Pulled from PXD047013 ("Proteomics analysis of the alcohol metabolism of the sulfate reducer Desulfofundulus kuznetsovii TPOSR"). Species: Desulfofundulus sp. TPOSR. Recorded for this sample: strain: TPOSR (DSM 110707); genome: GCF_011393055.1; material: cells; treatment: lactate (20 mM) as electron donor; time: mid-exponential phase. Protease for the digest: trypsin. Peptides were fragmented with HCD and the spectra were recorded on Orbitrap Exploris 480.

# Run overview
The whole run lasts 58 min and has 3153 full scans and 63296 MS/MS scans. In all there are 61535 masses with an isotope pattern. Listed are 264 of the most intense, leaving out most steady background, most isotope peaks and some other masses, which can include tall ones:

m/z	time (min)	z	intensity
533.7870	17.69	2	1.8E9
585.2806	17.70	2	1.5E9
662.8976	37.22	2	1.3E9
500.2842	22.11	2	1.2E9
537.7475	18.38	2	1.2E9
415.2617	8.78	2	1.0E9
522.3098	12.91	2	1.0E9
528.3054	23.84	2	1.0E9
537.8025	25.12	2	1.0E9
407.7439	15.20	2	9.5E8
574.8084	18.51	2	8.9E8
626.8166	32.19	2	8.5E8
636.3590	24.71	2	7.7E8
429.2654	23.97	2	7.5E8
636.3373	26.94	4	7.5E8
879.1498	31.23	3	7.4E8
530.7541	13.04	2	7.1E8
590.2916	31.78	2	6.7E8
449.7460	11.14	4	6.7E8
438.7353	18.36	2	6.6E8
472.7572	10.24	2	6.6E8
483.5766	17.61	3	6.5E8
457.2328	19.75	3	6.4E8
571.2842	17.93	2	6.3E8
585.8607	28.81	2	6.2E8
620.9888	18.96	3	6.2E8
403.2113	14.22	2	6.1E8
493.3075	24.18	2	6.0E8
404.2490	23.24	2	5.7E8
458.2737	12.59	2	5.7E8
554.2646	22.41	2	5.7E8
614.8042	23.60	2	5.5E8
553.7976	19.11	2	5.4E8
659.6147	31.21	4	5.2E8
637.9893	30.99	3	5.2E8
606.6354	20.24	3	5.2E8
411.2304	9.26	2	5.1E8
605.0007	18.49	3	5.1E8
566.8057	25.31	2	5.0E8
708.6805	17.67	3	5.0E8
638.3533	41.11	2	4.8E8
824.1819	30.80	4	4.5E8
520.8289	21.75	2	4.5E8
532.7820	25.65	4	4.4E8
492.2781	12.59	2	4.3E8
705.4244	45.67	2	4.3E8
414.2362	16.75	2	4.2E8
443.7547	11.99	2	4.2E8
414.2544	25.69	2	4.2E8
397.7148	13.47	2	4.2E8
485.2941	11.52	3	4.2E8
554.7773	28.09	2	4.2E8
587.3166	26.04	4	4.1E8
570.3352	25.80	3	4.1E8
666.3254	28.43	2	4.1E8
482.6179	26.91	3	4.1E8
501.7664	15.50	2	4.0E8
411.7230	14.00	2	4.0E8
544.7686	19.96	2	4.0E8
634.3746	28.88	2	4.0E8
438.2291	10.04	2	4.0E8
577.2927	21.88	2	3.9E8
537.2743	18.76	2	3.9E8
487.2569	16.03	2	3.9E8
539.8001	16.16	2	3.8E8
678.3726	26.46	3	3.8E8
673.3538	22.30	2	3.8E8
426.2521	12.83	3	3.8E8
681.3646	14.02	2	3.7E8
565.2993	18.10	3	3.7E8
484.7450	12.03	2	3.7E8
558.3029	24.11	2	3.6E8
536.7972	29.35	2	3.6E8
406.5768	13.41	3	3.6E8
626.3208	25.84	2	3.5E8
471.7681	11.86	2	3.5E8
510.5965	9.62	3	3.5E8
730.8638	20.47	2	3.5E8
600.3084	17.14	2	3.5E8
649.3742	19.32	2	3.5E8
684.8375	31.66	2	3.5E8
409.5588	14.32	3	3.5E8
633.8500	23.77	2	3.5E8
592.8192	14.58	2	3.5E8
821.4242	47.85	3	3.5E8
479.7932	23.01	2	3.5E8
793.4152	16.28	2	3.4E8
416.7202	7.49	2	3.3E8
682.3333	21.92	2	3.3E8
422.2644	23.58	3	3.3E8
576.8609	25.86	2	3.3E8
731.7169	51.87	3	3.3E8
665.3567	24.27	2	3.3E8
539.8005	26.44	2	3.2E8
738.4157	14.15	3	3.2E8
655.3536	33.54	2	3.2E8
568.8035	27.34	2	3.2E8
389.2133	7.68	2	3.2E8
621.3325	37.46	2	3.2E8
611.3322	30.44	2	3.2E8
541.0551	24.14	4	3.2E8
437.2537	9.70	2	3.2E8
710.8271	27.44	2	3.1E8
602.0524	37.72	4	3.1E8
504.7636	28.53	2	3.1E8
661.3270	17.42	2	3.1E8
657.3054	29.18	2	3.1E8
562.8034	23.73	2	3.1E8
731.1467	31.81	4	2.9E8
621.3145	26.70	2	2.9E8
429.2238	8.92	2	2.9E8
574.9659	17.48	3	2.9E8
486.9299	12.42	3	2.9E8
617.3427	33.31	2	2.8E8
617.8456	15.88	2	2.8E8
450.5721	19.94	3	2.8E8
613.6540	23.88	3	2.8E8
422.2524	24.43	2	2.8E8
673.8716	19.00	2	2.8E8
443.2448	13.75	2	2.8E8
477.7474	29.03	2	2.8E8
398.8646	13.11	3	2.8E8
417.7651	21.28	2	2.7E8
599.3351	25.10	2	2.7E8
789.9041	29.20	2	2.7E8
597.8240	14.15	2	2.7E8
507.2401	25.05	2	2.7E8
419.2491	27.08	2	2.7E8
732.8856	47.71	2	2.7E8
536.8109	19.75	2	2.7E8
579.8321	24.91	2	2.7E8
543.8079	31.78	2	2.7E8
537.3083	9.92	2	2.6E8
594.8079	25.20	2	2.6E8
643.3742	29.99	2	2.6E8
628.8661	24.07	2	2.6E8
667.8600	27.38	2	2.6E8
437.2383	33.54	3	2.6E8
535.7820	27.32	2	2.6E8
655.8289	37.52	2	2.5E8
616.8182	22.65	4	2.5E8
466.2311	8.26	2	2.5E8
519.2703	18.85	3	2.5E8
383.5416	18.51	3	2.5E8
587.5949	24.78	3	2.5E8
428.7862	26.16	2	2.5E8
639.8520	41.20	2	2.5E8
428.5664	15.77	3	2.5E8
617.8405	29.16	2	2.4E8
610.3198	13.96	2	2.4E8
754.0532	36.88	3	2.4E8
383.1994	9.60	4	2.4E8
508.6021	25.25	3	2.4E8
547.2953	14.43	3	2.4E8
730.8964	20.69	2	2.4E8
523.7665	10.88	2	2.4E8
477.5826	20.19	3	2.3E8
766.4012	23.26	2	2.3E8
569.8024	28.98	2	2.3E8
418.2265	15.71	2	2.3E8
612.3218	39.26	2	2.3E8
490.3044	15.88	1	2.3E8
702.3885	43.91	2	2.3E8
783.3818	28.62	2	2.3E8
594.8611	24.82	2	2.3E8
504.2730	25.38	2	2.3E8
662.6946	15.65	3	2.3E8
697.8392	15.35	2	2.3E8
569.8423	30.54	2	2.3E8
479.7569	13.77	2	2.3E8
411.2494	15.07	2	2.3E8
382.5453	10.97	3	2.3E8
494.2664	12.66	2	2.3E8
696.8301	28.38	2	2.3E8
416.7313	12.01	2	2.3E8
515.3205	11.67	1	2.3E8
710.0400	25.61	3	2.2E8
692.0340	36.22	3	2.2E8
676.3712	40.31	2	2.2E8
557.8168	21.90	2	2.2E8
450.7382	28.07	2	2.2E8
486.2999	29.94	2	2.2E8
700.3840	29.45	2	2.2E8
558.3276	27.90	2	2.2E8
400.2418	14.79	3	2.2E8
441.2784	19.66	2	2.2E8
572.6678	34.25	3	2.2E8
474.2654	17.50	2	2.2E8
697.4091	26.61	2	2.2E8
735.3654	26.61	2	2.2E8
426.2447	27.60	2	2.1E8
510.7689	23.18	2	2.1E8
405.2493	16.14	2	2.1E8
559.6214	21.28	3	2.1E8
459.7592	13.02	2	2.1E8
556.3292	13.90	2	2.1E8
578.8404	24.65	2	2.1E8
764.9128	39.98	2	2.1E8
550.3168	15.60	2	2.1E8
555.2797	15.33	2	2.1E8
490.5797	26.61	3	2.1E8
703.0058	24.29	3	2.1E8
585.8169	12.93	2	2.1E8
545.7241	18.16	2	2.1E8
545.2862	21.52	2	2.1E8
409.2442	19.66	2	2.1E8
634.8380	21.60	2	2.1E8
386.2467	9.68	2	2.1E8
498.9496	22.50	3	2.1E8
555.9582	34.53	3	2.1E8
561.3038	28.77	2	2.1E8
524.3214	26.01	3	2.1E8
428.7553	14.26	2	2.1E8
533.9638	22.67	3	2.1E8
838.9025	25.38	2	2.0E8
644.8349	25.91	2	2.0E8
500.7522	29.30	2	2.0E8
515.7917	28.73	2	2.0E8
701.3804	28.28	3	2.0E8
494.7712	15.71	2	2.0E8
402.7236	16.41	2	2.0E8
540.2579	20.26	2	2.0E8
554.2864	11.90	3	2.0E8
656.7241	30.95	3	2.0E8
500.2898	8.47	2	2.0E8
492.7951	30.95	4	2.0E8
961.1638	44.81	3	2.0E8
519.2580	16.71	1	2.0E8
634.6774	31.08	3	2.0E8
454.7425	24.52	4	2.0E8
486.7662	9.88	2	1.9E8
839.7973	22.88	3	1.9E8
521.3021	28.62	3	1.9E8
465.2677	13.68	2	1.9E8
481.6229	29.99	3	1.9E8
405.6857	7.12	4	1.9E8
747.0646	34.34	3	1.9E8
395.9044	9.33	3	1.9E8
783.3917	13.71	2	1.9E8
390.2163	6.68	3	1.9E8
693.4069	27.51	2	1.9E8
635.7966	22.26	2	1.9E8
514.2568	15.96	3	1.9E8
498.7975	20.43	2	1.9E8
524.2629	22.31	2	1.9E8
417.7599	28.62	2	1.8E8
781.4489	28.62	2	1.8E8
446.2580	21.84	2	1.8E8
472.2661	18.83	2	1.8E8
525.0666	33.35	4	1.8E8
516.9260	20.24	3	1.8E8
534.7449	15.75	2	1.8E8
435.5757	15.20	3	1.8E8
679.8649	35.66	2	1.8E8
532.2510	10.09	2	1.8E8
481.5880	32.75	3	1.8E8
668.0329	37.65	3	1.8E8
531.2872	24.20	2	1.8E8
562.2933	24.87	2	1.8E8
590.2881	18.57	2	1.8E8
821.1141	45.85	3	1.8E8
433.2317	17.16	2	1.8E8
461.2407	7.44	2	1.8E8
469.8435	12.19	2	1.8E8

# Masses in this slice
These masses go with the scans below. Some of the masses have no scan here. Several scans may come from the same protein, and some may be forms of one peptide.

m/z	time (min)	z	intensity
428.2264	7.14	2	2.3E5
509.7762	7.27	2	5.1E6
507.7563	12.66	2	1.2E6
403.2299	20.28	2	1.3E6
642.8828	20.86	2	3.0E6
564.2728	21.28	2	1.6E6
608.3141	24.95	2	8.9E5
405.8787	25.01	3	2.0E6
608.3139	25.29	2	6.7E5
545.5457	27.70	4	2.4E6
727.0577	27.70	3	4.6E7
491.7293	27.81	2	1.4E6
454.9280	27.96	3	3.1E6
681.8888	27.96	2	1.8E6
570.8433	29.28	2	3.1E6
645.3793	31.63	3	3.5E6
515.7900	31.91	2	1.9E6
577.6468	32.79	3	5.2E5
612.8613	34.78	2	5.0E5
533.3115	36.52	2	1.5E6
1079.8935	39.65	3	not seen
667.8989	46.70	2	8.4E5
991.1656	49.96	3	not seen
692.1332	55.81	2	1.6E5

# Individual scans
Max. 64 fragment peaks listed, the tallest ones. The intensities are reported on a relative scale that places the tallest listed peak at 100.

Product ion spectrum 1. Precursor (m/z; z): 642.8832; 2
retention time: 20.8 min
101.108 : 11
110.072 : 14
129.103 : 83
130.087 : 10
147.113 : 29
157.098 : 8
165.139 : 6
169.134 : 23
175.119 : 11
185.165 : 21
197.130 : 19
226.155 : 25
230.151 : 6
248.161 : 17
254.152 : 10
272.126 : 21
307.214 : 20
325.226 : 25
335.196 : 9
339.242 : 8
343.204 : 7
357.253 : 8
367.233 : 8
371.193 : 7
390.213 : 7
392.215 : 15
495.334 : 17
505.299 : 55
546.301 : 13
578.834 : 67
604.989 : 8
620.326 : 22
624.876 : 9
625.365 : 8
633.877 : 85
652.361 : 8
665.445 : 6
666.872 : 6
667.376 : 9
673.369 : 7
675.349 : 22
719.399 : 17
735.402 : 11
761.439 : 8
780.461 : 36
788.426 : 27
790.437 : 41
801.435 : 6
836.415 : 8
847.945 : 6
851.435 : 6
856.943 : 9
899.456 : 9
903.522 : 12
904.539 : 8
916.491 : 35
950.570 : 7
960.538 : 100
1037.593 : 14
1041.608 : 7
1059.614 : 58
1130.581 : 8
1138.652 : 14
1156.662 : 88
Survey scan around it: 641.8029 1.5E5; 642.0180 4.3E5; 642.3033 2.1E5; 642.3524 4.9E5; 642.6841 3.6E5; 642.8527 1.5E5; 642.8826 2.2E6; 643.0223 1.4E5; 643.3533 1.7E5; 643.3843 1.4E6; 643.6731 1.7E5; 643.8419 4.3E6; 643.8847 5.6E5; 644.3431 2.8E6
Peaks accounted for: 960.538: y10, 1156.662: y12, 633.877: precursor-H2O++, 129.103: y1-H2O, 578.834: y12++, 1059.614: y11, 505.299: y5, 790.437: y8, 780.461: b8, 147.113: y1, 325.226: b3, 226.155: b2, 169.134: int PV-CO, 620.326: y6, 307.214: b3-H2O, 197.130: int PV, 719.399: y7, 495.334: b5, 248.161: y2, 392.215: y4, 1138.652: b12, 1037.593: b11, 903.522: y9, 101.108: a1, 254.152: int PVG, 130.087: y1-NH3, 335.196: y3, 157.098: int VG, 367.233: int PVGL, 1041.608: y11-H2O, 950.570: b10, 230.151: y2-H2O, 665.445: b7
Leading candidate: KPVGLAVDLGSTK (confidence 0.75)

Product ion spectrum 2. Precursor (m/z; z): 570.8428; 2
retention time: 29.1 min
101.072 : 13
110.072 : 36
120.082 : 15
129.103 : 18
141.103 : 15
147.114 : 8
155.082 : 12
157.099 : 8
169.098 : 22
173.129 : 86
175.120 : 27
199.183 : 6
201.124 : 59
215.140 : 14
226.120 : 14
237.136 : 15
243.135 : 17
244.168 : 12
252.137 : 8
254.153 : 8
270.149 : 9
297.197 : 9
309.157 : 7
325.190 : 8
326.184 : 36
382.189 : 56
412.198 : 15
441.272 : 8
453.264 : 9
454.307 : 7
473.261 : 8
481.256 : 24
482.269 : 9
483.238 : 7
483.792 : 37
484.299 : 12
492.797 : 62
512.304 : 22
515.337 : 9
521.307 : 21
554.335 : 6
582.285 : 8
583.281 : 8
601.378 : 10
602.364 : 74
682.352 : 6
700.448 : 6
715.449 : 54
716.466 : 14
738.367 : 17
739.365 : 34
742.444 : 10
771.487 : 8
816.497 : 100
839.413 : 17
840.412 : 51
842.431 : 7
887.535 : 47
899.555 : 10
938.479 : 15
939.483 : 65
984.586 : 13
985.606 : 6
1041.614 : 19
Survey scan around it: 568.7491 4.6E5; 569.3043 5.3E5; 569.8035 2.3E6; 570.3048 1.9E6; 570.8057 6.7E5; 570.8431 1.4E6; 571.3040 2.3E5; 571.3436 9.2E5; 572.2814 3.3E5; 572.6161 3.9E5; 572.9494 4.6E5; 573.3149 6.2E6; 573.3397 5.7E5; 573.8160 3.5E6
Peaks accounted for: 816.497: y7, 602.364: y5, 492.797: y9++, 715.449: y6, 887.535: y8, 483.792: y9-H2O++, 175.120: y1, 512.304: y10-H2O++, 521.307: y10++, 1041.614: y10, 129.103: a2, 226.120: int GPA, 984.586: y9, 101.072: immonium Q, 515.337: y4, 270.149: int PAT, 252.137: int PAT-H2O, 254.153: b3, 325.190: b4, 157.099: b2
Leading candidate: VGPATLSQVLR (confidence 0.99)
Protein: a variant or close relative of Selenide, water dikinase (selD, A0A1M6A934, Desulfofundulus thermosubterraneus)

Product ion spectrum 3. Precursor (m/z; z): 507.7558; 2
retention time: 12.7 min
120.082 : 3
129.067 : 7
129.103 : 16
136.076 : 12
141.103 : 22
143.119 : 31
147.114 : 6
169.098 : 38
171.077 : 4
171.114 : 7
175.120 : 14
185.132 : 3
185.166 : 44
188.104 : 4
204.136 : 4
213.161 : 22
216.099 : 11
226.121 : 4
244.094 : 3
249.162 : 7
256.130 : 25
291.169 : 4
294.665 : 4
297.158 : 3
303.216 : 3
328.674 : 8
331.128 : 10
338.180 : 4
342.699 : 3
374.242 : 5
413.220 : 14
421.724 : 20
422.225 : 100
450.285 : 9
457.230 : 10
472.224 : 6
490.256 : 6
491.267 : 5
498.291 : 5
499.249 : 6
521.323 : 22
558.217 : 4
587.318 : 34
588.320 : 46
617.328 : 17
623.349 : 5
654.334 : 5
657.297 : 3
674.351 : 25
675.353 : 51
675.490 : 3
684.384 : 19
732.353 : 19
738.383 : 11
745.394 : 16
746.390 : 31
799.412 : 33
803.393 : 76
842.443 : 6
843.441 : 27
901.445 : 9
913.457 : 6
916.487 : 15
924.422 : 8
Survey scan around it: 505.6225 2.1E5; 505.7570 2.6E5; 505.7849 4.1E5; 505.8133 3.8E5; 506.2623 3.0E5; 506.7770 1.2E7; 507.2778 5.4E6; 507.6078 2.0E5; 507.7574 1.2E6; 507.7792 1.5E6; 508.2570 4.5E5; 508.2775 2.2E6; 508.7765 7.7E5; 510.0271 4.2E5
Peaks accounted for: 799.412: y6, 521.323: y4, 684.384: y5, 175.120: y1, 136.076: immonium Y, 216.099: b2, 457.230: y7++, 331.128: b3, 450.285: y3, 499.249: precursor-NH3++, 913.457: y7, 188.104: a2, 120.082: immonium F, 342.699: y5++, 303.216: y2
Leading candidate: TNDYAFKR (confidence 0.99)
Protein: Rpn family recombination-promoting nuclease/putative transposase (GFC01_13595, A0A6N7IT86, Desulfofundulus thermobenzoicus)
Probable co-eluting peptide: GLPASPGAASGK (2+), giving 147.114: y1, 171.114: b2, 204.136: y2, 291.169: y3, 587.318: y7, 674.351: y8, 842.443: y10

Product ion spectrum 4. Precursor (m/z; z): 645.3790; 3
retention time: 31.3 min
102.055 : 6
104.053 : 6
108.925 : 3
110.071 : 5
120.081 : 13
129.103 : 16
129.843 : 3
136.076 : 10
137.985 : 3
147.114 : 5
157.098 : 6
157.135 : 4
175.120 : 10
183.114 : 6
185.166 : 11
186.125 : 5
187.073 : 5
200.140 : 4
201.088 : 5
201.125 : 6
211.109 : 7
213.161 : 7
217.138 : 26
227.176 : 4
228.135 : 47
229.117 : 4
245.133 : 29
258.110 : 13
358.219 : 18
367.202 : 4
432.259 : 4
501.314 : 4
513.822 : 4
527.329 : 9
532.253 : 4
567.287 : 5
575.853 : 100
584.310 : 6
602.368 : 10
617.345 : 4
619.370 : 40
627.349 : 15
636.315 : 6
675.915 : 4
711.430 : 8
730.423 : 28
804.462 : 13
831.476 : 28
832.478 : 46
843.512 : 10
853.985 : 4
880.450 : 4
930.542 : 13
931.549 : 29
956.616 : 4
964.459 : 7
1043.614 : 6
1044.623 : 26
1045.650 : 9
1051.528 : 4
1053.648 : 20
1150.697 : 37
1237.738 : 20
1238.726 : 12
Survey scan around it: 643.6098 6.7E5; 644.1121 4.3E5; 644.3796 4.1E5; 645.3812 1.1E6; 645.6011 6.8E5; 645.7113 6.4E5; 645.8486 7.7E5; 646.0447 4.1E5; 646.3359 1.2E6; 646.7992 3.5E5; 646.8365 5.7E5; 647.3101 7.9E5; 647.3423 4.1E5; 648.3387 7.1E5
Peaks accounted for: 575.853: y10++, 228.135: b2, 619.370: y11++, 1150.697: y10, 730.423: y6, 1237.738: y11, 1053.648: y9, 129.103: int VG-CO, 258.110: int GEA, 804.462: y15++, 602.368: y5, 843.512: y7, 175.120: y1, 527.329: y9++, 711.430: y13++, 211.109: b2-NH3, 201.125: int IS, 183.114: int IS-H2O, 102.055: immonium E, 157.098: int VG, 584.310: b6, 187.073: int GE, 201.088: int EA, 567.287: b6-NH3, 432.259: y3, 675.915: y12++, 367.202: b4-NH3, 200.140: a2, 227.176: int LI
Leading candidate: LNVGEAISPPLIQAVKER (confidence 0.99)
Protein: MinD superfamily P-loop ATPase, contains an inserted ferredoxin domain (SAMN02745219_02245, A0A1M6I8J6, Desulfofundulus thermosubterraneus)
Probable co-eluting peptide: MILVTGATGLVGR (2+), giving 245.133: b2, 358.219: b3, 501.314: y5, 831.476: y9, 930.542: y10

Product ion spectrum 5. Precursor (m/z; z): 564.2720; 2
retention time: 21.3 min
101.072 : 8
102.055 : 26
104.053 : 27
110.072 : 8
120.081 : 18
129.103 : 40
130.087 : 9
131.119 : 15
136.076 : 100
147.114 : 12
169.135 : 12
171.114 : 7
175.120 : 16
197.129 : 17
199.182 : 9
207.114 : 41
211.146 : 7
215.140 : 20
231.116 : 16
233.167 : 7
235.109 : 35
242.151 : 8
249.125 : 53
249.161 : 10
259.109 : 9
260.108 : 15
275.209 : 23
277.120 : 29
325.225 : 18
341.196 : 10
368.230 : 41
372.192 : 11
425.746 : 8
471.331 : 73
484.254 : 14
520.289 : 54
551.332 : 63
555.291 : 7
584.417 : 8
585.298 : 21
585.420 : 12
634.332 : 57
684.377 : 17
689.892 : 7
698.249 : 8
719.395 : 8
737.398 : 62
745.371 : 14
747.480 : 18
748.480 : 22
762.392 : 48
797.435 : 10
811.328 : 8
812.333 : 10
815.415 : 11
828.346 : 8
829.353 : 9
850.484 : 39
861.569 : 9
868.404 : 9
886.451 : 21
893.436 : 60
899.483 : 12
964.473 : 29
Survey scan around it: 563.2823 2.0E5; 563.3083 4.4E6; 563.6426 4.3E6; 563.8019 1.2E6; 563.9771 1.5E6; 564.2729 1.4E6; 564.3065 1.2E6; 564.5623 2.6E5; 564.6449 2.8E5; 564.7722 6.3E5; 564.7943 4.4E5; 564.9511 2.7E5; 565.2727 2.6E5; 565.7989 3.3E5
Peaks accounted for: 136.076: immonium Y, 893.436: y7, 634.332: y5, 520.289: y4, 762.392: y6, 207.114: a2, 235.109: b2, 964.473: y8, 104.053: immonium M, 120.081: immonium F, 175.120: y1, 745.371: y6-NH3, 101.072: immonium Q
Leading candidate: YAMQNPTFR (confidence 0.99)
Protein: serine-type D-Ala-D-Ala carboxypeptidase (SAMN02745219_00621, A0A1M6CBR9, Desulfofundulus thermosubterraneus)

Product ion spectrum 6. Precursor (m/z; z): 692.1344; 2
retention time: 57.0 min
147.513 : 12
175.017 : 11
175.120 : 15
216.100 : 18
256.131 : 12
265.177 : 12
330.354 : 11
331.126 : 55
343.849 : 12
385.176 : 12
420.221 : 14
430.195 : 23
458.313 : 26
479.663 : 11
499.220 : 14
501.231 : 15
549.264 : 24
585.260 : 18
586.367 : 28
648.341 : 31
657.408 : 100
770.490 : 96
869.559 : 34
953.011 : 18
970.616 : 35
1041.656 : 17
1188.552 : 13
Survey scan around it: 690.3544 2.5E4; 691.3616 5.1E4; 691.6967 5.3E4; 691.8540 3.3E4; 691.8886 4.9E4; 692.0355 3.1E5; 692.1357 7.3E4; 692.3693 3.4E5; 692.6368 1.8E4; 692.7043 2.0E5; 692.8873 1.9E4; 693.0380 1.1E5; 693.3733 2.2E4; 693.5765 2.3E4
Peaks accounted for: no assignments
Leading candidate: unknown
Part of the spectrum fits: TNDVAGDGTTTATVLAQAIVR (3+), giving 175.120: y1, 331.126: b3, 430.195: b4, 501.231: b5, 586.367: y5, 657.408: y6, 770.490: y7, 869.559: y8

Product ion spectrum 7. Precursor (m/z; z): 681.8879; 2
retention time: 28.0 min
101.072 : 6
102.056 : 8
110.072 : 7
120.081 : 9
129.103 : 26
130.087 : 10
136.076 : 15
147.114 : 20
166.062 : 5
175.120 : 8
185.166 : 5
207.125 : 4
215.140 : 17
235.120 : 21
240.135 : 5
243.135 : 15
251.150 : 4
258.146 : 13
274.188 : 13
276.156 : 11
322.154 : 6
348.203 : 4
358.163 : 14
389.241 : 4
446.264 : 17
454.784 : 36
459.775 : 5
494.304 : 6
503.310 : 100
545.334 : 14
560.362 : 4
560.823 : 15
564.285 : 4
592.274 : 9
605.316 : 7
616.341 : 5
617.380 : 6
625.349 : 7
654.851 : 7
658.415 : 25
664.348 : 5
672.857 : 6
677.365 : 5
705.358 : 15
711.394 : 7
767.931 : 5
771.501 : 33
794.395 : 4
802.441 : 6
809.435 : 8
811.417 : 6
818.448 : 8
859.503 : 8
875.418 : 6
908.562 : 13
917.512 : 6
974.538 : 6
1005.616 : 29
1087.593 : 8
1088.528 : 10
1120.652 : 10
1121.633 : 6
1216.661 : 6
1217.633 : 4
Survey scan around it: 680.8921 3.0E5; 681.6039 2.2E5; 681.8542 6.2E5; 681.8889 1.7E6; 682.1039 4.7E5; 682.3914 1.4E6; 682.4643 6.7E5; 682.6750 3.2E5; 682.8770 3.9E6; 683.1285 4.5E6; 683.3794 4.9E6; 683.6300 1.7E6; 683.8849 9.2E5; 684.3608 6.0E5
Peaks accounted for: 503.310: y9++, 454.784: y8++, 771.501: y7, 1005.616: y9, 129.103: y1-H2O, 658.415: y6, 235.120: int PH, 147.114: y1, 446.264: y4, 215.140: a2, 560.823: y10++, 705.358: b6, 243.135: b2, 545.334: y5, 358.163: b3, 908.562: y8, 258.146: y2-H2O, 276.156: y2, 1120.652: y10, 130.087: y1-NH3, 592.274: b5, 818.448: b7, 102.056: immonium E, 625.349: y11++, 110.072: immonium H, 1216.661: b11, 974.538: b9, 494.304: y9-H2O++, 617.380: int PHLLVG, 917.512: b8, 616.341: y11-H2O++, 677.365: a6, 348.203: int PHL, 207.125: int PH-CO, 389.241: y3, 251.150: int HL, 560.362: int PHLLV
Leading candidate: LEDPHLLVGLEK (confidence 0.99)
Protein: Selenide, water dikinase (selD, A0A1M6A934, Desulfofundulus thermosubterraneus)

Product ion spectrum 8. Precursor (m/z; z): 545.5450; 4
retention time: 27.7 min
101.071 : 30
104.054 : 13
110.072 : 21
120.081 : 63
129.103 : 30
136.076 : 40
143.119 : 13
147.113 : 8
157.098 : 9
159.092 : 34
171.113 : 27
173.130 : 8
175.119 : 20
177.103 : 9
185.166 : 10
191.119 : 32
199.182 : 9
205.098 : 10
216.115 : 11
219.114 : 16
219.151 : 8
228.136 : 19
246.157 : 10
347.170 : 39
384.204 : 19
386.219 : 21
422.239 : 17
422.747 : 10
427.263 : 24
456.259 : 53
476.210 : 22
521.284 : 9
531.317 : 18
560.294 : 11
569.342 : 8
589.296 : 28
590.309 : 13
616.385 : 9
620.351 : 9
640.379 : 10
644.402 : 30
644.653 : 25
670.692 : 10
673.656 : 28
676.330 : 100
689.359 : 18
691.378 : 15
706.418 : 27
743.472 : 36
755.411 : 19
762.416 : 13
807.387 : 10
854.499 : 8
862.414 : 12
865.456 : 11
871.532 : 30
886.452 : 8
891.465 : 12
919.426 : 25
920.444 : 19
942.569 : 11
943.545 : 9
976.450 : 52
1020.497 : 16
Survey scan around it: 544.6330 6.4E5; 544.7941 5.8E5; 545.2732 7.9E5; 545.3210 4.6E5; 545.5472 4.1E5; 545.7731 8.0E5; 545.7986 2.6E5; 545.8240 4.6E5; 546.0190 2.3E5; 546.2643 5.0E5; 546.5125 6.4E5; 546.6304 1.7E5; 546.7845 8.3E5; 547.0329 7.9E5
Peaks accounted for: 101.071: immonium Q, 171.113: b2, 110.072: immonium H, 175.119: y1, 228.136: b3, 689.359: y20+++, 1020.497: y9, 691.378: y6, 143.119: a2, 762.416: y7, 891.465: y8, 560.294: y10++
Leading candidate: LGGIGHVVAQQVEEATGKETR (confidence 0.90)
Protein: ATP-dependent 6-phosphofructokinase (pfkA, A0A1M6DFJ2, Desulfofundulus thermosubterraneus)
Probable co-eluting peptide: LGGWSLEGDR (2+), giving 347.170: y3, 589.296: y5, 676.330: y6, 862.414: y7, 976.450: y9

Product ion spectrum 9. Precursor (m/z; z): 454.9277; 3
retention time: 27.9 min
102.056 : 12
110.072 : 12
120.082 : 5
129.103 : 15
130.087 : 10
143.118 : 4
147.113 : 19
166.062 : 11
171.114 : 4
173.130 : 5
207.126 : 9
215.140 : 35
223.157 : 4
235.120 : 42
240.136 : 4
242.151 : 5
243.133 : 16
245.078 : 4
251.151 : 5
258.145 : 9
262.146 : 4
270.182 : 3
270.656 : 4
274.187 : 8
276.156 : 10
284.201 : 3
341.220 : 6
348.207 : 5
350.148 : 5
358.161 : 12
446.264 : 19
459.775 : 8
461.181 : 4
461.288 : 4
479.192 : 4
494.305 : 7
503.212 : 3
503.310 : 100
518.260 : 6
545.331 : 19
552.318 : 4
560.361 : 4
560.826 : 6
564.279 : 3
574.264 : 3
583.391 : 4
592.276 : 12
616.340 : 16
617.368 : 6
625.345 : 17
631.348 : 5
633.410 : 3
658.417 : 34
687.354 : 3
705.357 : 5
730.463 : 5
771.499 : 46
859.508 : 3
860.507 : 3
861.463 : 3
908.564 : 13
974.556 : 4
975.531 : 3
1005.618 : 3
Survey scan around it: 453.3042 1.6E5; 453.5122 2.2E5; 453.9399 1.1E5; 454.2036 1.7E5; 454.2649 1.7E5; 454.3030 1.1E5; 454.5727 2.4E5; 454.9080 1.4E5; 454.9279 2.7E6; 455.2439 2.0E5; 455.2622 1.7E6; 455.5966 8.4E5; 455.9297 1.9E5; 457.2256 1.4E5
Same neutral mass as scan 7, in a different charge state and at about the same time. Shared peaks include scan 7's y5, y6, y7, y8, y9, y9++, y10++ and y11++.
Peaks accounted for: 503.310: y9++, 771.499: y7, 235.120: int PH, 215.140: a2, 658.417: y6, 147.113: y1, 545.331: y5, 446.264: y4, 625.345: y11++, 616.340: y11-H2O++, 243.133: b2, 129.103: y1-H2O, 908.564: y8, 358.161: b3, 592.276: b5, 110.072: immonium H, 102.056: immonium E, 276.156: y2, 130.087: y1-NH3, 258.145: y2-H2O, 207.126: int PH-CO, 494.305: y9-H2O++, 560.826: y10++, 705.357: b6, 348.207: int PHL, 350.148: int DPH, 251.151: int HL, 560.361: int PHLLV, 143.118: int GL-CO, 245.078: int ED, 461.288: int PHLL, 223.157: int HL-CO, 171.114: int GL, 479.192: int EDPH, 574.264: b5-H2O, 270.182: int LVG, 564.279: a5, 1005.618: y9, 687.354: b6-H2O
Leading candidate: LEDPHLLVGLEK (confidence 0.99)
Protein: Selenide, water dikinase (selD, A0A1M6A934, Desulfofundulus thermosubterraneus)

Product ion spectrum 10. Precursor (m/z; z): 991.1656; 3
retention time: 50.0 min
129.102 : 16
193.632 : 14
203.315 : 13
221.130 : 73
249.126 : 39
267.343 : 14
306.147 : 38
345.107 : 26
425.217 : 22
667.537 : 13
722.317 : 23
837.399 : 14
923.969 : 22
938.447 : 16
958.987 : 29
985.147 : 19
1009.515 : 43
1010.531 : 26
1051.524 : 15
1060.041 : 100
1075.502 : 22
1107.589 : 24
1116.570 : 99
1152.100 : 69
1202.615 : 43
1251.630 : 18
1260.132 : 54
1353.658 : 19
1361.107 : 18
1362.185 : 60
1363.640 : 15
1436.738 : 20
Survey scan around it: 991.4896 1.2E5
Peaks accounted for: 1060.041: y19++, 1116.570: y20++, 221.130: a2, 1152.100: y21++, 1362.185: y25++, 1260.132: y23++, 1202.615: y22++, 1009.515: y18++, 249.126: b2, 306.147: b3, 958.987: y17++, 1107.589: y20-H2O++, 722.317: b7-H2O, 1075.502: y9, 985.147: precursor-H2O+++, 1353.658: y25-NH3++, 1251.630: y23-NH3++, 938.447: y8, 1051.524: y19-NH3++, 837.399: y7
Leading candidate: TFGFDTALTTATEALDKLHTTAESHHR (confidence 0.90)
Protein: ATP-dependent 6-phosphofructokinase (pfkA, A0A1M6DFJ2, Desulfofundulus thermosubterraneus)

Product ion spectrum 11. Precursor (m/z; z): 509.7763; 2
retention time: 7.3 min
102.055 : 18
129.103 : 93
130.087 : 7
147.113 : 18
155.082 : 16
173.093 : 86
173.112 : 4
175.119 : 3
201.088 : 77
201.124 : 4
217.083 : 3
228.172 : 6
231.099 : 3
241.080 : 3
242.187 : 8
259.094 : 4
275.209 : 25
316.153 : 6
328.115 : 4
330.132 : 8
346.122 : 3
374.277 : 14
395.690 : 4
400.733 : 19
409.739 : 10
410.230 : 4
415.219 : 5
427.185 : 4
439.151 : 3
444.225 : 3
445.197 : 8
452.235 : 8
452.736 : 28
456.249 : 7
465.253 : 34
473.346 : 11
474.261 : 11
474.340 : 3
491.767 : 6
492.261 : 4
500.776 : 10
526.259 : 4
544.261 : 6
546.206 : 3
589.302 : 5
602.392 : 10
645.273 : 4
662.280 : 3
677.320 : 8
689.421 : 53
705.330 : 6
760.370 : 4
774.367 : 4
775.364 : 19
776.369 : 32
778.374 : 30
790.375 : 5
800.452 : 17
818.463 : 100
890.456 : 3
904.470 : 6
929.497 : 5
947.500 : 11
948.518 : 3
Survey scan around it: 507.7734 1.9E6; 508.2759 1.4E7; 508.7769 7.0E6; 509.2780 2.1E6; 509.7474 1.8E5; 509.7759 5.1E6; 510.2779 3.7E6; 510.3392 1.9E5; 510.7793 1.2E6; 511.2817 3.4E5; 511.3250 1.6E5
Peaks accounted for: 818.463: y7, 129.103: y1-H2O, 173.093: a2, 201.088: b2, 689.421: y6, 465.253: y8-H2O++, 275.209: y2, 400.733: y7-H2O++, 147.113: y1, 102.055: immonium E, 800.452: y7-H2O, 374.277: y3, 474.261: y8++, 947.500: y8, 473.346: y4, 602.392: y5, 500.776: precursor-H2O++, 409.739: y7++, 445.197: int ESEV, 330.132: b3, 130.087: y1-NH3, 316.153: int SEV, 228.172: int VK, 415.219: int SEVV, 929.497: y8-H2O, 645.273: b6, 259.094: int EE, 217.083: int ES, 241.080: int EE-H2O, 231.099: int EE-CO, 546.206: b5
Leading candidate: AEESEVVKK (confidence 0.99)
Protein: ATPase (SAMN02745219_02880, A0A1M6KGH9, Desulfofundulus thermosubterraneus)

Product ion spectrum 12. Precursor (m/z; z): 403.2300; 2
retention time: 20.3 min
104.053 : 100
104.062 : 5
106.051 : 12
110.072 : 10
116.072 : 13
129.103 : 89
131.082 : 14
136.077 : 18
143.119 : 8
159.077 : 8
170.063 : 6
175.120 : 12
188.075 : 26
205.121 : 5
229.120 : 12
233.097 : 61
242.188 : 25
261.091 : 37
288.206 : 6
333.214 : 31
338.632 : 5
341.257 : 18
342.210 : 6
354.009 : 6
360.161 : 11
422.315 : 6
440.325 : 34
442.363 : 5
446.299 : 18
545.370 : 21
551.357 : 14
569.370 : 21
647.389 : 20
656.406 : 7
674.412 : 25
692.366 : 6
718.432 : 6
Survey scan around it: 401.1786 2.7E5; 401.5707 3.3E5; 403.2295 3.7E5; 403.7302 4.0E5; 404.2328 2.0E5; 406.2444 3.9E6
Peaks accounted for: 104.053: immonium M, 233.097: a2, 261.091: b2, 440.325: int VLKV, 333.214: y3, 674.412: y6, 242.188: int LK, 545.370: y5, 446.299: y4, 341.257: int VLK, 229.120: int EV, 106.051: y1, 360.161: b3, 656.406: y6-H2O, 205.121: y2
Leading candidate: MEVLKVS (confidence 0.99)
Protein: Stage V sporulation protein SpoVS (spoVS, A0A6N7ITH4, Desulfofundulus thermobenzoicus)

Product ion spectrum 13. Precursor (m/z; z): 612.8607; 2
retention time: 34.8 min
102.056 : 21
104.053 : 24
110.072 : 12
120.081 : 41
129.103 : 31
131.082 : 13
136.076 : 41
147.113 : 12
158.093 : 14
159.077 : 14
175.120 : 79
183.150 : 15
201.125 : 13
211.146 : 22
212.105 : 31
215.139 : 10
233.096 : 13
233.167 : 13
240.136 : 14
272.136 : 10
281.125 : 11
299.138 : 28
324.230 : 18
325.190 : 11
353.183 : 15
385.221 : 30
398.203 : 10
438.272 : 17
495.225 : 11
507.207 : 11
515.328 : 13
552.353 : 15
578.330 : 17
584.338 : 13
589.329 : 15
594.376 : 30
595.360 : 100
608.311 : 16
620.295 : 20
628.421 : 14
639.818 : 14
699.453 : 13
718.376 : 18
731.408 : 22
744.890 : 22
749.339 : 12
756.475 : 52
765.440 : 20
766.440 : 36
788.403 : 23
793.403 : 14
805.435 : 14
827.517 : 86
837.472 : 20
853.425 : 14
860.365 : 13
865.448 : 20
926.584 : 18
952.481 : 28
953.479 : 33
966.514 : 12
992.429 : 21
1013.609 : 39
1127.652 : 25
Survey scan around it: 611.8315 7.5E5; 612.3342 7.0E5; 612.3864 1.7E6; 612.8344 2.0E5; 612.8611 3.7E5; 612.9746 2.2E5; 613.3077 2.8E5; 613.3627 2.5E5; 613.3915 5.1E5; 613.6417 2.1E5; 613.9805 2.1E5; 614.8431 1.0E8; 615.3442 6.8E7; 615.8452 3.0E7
Peaks accounted for: 827.517: y9, 175.120: y1, 756.475: y8, 1013.609: y11, 212.105: b2, 299.138: b3, 1127.652: y12, 926.584: y10, 158.093: y1-NH3, 628.421: y6, 515.328: y5, 699.453: y7, 281.125: b3-H2O, 398.203: b4
Leading candidate: PNSVAGALAGVLR (confidence 0.99)
Protein: Stage V sporulation protein SpoVS (spoVS, A0A6N7ITH4, Desulfofundulus thermobenzoicus)

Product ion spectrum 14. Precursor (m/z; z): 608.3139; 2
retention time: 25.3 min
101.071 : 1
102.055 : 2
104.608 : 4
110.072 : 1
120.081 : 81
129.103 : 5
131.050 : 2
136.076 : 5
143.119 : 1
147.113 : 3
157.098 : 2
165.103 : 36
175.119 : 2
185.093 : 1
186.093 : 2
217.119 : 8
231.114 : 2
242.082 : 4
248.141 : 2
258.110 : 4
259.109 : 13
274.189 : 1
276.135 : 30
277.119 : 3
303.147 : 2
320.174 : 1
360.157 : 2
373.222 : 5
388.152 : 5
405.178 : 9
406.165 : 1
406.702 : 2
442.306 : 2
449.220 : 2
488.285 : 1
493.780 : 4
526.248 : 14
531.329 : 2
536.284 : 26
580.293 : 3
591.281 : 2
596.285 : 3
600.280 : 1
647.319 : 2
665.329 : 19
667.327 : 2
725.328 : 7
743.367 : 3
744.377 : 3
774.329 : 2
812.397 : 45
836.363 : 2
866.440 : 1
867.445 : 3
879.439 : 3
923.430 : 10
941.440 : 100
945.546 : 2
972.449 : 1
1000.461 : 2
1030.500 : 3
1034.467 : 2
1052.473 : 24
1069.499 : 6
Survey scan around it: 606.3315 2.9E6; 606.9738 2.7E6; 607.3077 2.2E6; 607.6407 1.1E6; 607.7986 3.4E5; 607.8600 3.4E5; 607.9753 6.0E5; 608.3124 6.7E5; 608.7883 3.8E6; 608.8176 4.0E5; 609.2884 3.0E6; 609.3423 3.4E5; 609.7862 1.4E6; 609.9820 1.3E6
Peaks accounted for: 120.081: immonium F, 1052.473: b9-NH3, 526.248: b9-H2O++, 1069.499: b9, 129.103: y1-H2O, 136.076: immonium Y, 493.780: y8++, 147.113: y1, 442.306: y4, 774.329: b6, 110.072: immonium H
Leading candidate: DNPFHYPVVK (confidence 0.80)
Protein: ATP-dependent 6-phosphofructokinase (pfkA, A0A1M6DFJ2, Desulfofundulus thermosubterraneus), if the peptide is right

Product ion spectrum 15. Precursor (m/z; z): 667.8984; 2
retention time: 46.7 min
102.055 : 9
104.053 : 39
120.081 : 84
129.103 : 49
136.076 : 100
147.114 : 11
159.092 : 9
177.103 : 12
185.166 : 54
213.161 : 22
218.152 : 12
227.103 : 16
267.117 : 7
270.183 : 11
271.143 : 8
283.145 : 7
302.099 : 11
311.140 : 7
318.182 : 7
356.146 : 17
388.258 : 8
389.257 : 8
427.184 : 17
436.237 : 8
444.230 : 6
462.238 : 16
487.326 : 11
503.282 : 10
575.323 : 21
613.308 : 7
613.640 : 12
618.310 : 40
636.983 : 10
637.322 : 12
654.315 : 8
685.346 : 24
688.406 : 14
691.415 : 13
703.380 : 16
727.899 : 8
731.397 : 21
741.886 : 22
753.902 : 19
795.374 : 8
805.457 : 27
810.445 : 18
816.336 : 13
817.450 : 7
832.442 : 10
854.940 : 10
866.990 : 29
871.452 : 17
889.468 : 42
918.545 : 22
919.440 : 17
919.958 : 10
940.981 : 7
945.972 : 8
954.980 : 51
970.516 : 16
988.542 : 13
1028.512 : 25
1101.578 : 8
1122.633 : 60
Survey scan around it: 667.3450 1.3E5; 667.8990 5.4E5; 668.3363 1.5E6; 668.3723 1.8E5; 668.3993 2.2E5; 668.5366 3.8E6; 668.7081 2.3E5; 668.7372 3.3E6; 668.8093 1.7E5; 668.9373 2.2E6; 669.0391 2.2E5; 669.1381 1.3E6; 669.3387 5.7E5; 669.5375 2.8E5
Peaks accounted for: 120.081: immonium F, 1122.633: y11, 185.166: a2, 129.103: y1-H2O, 805.457: y8, 918.545: y9, 213.161: b2, 691.415: y7, 270.183: b3, 487.326: y5, 147.114: y1, 318.182: int IGF
Leading candidate: VIGFLNGFGGLIK (confidence 0.99)
Protein: ATP-dependent 6-phosphofructokinase (pfkA, A0A1M6DFJ2, Desulfofundulus thermosubterraneus)

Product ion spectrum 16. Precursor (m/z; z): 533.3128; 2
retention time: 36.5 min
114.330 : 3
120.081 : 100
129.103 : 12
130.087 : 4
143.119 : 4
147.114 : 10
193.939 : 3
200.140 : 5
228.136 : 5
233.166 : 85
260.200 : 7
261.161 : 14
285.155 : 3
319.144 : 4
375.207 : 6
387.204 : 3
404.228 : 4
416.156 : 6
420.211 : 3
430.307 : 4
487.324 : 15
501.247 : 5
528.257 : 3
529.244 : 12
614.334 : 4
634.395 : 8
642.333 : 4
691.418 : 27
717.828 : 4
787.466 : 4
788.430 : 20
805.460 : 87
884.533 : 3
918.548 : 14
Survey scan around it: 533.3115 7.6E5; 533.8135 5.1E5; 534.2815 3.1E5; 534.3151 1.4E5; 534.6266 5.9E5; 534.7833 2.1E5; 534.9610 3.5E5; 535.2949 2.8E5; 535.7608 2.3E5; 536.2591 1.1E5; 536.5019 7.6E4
Compared with scan 15, the neutral mass is about 269.17 Da lighter. Shared peaks include that scan's y1, y5, y7, y8 and y9.
Peaks accounted for: 120.081: immonium F, 805.460: y8, 233.166: a2, 691.418: y7, 788.430: y8-NH3, 487.324: y5, 918.548: y9, 261.161: b2, 129.103: y1-H2O, 147.114: y1, 634.395: y6, 260.200: y2, 375.207: b3, 228.136: int LN, 200.140: int LN-CO, 430.307: y4, 130.087: y1-NH3, 319.144: int NGF, 285.155: int LNG
Leading candidate: FLNGFGGLIK (confidence 0.99)
Protein: ATP-dependent 6-phosphofructokinase (pfkA, A0A1M6DFJ2, Desulfofundulus thermosubterraneus)

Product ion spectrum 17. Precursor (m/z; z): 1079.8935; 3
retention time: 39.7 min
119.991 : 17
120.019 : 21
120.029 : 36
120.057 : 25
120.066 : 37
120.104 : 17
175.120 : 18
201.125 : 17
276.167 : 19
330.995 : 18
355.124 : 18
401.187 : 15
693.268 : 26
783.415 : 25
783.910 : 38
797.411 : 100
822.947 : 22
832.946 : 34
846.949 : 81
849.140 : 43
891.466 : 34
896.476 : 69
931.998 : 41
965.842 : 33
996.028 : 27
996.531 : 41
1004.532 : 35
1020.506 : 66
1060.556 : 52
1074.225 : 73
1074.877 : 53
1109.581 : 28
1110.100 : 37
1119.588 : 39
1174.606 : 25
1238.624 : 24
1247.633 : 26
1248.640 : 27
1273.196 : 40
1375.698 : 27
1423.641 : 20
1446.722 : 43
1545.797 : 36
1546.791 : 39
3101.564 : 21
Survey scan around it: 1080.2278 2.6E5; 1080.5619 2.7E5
Relative to scan 8, the neutral mass is about 1058.51 Da heavier. Recurring here: scan 8's y1, y8 and y9.
Peaks accounted for: 797.411: b15++, 846.949: b16++, 1074.225: precursor-NH3+++, 896.476: b17++, 1020.506: y9, 1446.722: y13, 996.531: y19-NH3++, 931.998: b18++, 1273.196: y24++, 1119.588: y10, 1546.791: y14 isotope, 1545.797: y14, 891.466: y8, 1109.581: b21++, 996.028: b19++, 1375.698: y12, 1248.640: y11 isotope, 1247.633: y11, 693.268: b6, 1238.624: b23++, 822.947: y15++, 276.167: y2, 175.120: y1, 201.125: a2
Leading candidate: VEDSFDPIRLGGIGHVVAQQVEEATGKETR (confidence 0.90)
Protein: ATP-dependent 6-phosphofructokinase (pfkA, A0A1M6DFJ2, Desulfofundulus thermosubterraneus)

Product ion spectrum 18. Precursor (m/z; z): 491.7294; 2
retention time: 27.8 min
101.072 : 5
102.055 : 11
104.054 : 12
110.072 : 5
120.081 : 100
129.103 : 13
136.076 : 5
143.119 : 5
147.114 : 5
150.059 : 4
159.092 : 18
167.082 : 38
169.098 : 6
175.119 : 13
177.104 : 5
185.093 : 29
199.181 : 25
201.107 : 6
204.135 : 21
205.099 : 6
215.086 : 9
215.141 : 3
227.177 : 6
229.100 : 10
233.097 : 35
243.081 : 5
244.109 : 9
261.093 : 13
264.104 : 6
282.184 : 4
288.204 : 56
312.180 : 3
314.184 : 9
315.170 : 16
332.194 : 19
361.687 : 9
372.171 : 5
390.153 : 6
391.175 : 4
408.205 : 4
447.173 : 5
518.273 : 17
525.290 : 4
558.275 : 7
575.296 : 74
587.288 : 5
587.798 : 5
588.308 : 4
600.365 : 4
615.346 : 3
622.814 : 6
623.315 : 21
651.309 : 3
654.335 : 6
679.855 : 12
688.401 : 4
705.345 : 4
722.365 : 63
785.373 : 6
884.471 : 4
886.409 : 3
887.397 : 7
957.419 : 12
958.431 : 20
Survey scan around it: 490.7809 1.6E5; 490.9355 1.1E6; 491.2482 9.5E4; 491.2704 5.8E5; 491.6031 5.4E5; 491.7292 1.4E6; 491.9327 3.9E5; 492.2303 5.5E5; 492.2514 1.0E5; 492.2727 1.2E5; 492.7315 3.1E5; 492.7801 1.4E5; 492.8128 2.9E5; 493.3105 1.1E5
Peaks accounted for: 120.081: immonium F, 575.296: y5, 722.365: y6, 233.097: a2, 204.135: y2, 332.194: y3, 159.092: immonium W, 518.273: y4, 315.170: y3-NH3, 261.093: b2, 129.103: y1-H2O, 104.054: immonium M, 102.055: a1, 314.184: y3-H2O, 244.109: int GW, 361.687: y6++, 390.153: b3-H2O, 205.099: int FG, 243.081: b2-H2O, 147.114: y1, 372.171: int GWQ, 447.173: b4-H2O, 177.104: int FG-CO, 101.072: immonium Q, 391.175: int FGW, 705.345: y6-NH3
Leading candidate: EMFGWQGK (confidence 0.99)
Protein: PAS domain S-box-containing protein (SAMN02745219_02959, A0A1M6KRZ1, Desulfofundulus thermosubterraneus)

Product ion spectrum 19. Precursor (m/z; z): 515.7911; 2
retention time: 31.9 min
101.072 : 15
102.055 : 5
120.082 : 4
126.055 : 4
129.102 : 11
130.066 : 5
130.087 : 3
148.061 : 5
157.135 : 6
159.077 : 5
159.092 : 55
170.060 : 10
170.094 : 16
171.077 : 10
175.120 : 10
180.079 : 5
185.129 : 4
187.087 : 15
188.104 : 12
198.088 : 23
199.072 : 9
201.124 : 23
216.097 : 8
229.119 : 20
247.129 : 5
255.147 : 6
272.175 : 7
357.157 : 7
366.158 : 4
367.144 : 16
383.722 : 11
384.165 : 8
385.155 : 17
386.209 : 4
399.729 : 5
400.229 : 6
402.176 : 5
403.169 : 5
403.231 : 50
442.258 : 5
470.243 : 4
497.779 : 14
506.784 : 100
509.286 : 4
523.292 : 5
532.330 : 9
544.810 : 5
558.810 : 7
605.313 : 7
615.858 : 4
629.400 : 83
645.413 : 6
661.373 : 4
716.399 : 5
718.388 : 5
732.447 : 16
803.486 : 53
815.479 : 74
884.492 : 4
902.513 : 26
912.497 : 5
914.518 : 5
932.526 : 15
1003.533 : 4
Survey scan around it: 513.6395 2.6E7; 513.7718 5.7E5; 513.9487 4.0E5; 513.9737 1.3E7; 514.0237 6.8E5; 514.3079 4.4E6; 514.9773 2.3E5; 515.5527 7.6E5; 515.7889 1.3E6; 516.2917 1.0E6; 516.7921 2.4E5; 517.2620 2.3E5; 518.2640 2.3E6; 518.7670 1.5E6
Peaks accounted for: 506.784: precursor-H2O++, 629.400: y5, 815.479: y6, 159.092: immonium W, 403.231: y3, 902.513: y7, 198.088: b2-H2O, 229.119: y2-H2O, 385.155: b3-NH3, 101.072: a1, 188.104: a2, 383.722: b6-H2O++, 199.072: b2-NH3, 216.097: b2, 384.165: b3-H2O, 102.055: immonium E, 399.729: y6-NH3++, 148.061: y1, 402.176: b3, 442.258: b7++, 247.129: y2, 884.492: y7-H2O, 386.209: y3-NH3
Leading candidate: QSWLIRVE (confidence 0.99)
Protein: Selenide, water dikinase (selD, A0A1M6A934, Desulfofundulus thermosubterraneus)

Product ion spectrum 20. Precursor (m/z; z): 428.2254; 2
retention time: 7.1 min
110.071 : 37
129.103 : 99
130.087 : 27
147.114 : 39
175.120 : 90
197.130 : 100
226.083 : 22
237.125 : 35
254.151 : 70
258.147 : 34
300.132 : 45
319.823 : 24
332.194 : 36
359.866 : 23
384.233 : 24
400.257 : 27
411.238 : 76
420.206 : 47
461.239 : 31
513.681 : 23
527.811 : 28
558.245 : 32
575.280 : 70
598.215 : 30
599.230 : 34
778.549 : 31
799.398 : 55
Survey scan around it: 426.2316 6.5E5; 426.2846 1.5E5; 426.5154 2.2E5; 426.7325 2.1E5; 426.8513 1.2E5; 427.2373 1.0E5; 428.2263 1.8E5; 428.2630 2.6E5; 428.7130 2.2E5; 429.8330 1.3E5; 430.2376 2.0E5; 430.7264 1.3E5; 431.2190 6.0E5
Peaks accounted for: no assignments
Leading candidate: no reliable match

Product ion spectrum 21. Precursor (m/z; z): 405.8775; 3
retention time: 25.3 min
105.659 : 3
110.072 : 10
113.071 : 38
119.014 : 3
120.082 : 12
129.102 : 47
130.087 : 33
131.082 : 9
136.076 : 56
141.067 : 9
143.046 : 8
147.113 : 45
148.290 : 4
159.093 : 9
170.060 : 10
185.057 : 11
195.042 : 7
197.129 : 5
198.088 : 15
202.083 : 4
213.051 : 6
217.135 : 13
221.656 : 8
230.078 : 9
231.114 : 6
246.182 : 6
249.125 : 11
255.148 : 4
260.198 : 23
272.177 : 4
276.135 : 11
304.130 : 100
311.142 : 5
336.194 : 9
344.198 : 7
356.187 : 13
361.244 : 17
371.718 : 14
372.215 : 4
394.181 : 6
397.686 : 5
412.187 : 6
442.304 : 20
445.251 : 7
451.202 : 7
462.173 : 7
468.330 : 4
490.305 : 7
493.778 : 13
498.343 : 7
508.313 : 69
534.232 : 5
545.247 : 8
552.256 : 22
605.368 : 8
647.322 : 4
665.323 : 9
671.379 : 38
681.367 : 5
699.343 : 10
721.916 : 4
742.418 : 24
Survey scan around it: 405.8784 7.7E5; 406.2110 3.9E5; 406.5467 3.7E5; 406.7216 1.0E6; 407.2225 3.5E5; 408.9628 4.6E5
Peaks accounted for: 136.076: immonium Y, 129.102: y1-H2O, 147.113: y1, 130.087: y1-NH3, 742.418: y6, 442.304: y4, 371.718: y6++, 493.778: y8++, 120.082: immonium F, 110.072: immonium H, 230.078: b2, 221.656: y4++, 605.368: y5, 445.251: y7++, 213.051: b2-NH3, 246.182: y2, 202.083: a2
Leading candidate: DNPFHYPVVK (confidence 0.99)
Protein: ATP-dependent 6-phosphofructokinase (pfkA, A0A1M6DFJ2, Desulfofundulus thermosubterraneus)

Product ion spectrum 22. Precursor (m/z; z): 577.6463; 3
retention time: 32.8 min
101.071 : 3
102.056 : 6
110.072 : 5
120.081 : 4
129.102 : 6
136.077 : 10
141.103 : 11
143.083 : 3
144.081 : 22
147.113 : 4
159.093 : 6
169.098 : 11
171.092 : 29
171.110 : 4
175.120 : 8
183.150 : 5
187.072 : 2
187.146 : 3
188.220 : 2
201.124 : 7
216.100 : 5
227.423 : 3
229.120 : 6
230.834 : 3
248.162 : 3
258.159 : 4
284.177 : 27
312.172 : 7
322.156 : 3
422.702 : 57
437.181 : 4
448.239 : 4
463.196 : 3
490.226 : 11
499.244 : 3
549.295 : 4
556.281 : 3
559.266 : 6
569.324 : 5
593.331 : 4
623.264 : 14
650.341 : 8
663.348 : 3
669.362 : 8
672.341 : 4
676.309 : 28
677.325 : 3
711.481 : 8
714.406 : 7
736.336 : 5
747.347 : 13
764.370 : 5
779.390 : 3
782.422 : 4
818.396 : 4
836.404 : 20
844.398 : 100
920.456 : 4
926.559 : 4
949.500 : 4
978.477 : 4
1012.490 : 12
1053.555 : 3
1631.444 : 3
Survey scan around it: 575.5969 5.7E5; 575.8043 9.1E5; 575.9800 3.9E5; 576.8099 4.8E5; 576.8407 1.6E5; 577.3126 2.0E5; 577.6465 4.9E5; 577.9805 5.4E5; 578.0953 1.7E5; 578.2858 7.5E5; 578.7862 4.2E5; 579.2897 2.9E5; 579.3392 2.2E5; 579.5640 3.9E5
Peaks accounted for: 836.404: y8, 650.341: y6, 669.362: b7, 102.056: immonium E, 129.102: y1-H2O, 171.110: b2, 448.239: y4, 549.295: y5, 147.113: y1, 818.396: y8-H2O, 949.500: y9, 779.390: y7, 248.162: y2, 101.071: immonium Q
Leading candidate: VAQEIAGLLGETTAETK (confidence 0.90)
Protein: PAS domain S-box-containing protein (SAMN02745219_02959, A0A1M6KRZ1, Desulfofundulus thermosubterraneus)

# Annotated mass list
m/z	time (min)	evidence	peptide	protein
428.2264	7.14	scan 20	unknown	-
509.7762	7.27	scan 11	AEESEVVKK	ATPase (A0A1M6KGH9)
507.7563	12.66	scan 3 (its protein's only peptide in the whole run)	TNDYAFKR	Rpn family recombination-promoting nuclease/putative transposase (A0A6N7IT86) (rests on one peptide)
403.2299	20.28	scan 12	MEVLKVS	spoVS
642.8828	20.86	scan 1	KPVGLAVDLGSTK (uncertain)	-
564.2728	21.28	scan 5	YAMQNPTFR	serine-type D-Ala-D-Ala carboxypeptidase (A0A1M6CBR9)
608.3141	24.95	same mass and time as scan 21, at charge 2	DNPFHYPVVK	pfkA
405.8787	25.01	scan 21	DNPFHYPVVK	pfkA
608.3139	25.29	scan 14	DNPFHYPVVK (uncertain)	pfkA, if the peptide is right
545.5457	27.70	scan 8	LGGIGHVVAQQVEEATGKETR	pfkA
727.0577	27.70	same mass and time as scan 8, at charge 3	LGGIGHVVAQQVEEATGKETR	pfkA
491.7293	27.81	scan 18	EMFGWQGK	PAS domain S-box-containing protein (A0A1M6KRZ1)
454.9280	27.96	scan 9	LEDPHLLVGLEK	selD
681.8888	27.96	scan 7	LEDPHLLVGLEK	selD
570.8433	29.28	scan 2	VGPATLSQVLR	a variant or close relative of selD
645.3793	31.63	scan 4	LNVGEAISPPLIQAVKER	MinD superfamily P-loop ATPase, contains an inserted ferredoxin domain (A0A1M6I8J6)
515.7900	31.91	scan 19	QSWLIRVE	selD
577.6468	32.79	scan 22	VAQEIAGLLGETTAETK	PAS domain S-box-containing protein (A0A1M6KRZ1)
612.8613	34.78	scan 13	PNSVAGALAGVLR	spoVS
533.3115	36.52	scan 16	FLNGFGGLIK	pfkA
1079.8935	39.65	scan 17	VEDSFDPIRLGGIGHVVAQQVEEATGKETR	pfkA
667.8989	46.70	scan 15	VIGFLNGFGGLIK	pfkA
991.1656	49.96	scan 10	TFGFDTALTTATEALDKLHTTAESHHR	pfkA
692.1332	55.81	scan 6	unknown	-

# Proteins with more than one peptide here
- Scans 2, 7, 9 and 19: 3 peptides of Selenide, water dikinase (selD, A0A1M6A934, Desulfofundulus thermosubterraneus) or of its close relatives.
- Scans 8, 10, 15, 16, 17 and 21: 6 peptides of ATP-dependent 6-phosphofructokinase (pfkA, A0A1M6DFJ2, Desulfofundulus thermosubterraneus). These scans cover residues 41-53, 81-90, 154-180 and 255-284 of its 366 residues. Scan 14 may belong here too.
- Scans 12 and 13: 2 peptides of Stage V sporulation protein SpoVS (spoVS, A0A6N7ITH4, Desulfofundulus thermobenzoicus). These scans cover residues 1-7 and 12-24 of its 86 residues.
- Scans 18 and 22: 2 peptides of PAS domain S-box-containing protein (SAMN02745219_02959, A0A1M6KRZ1, Desulfofundulus thermosubterraneus). These scans cover residues 450-457 and 547-563 of its 575 residues.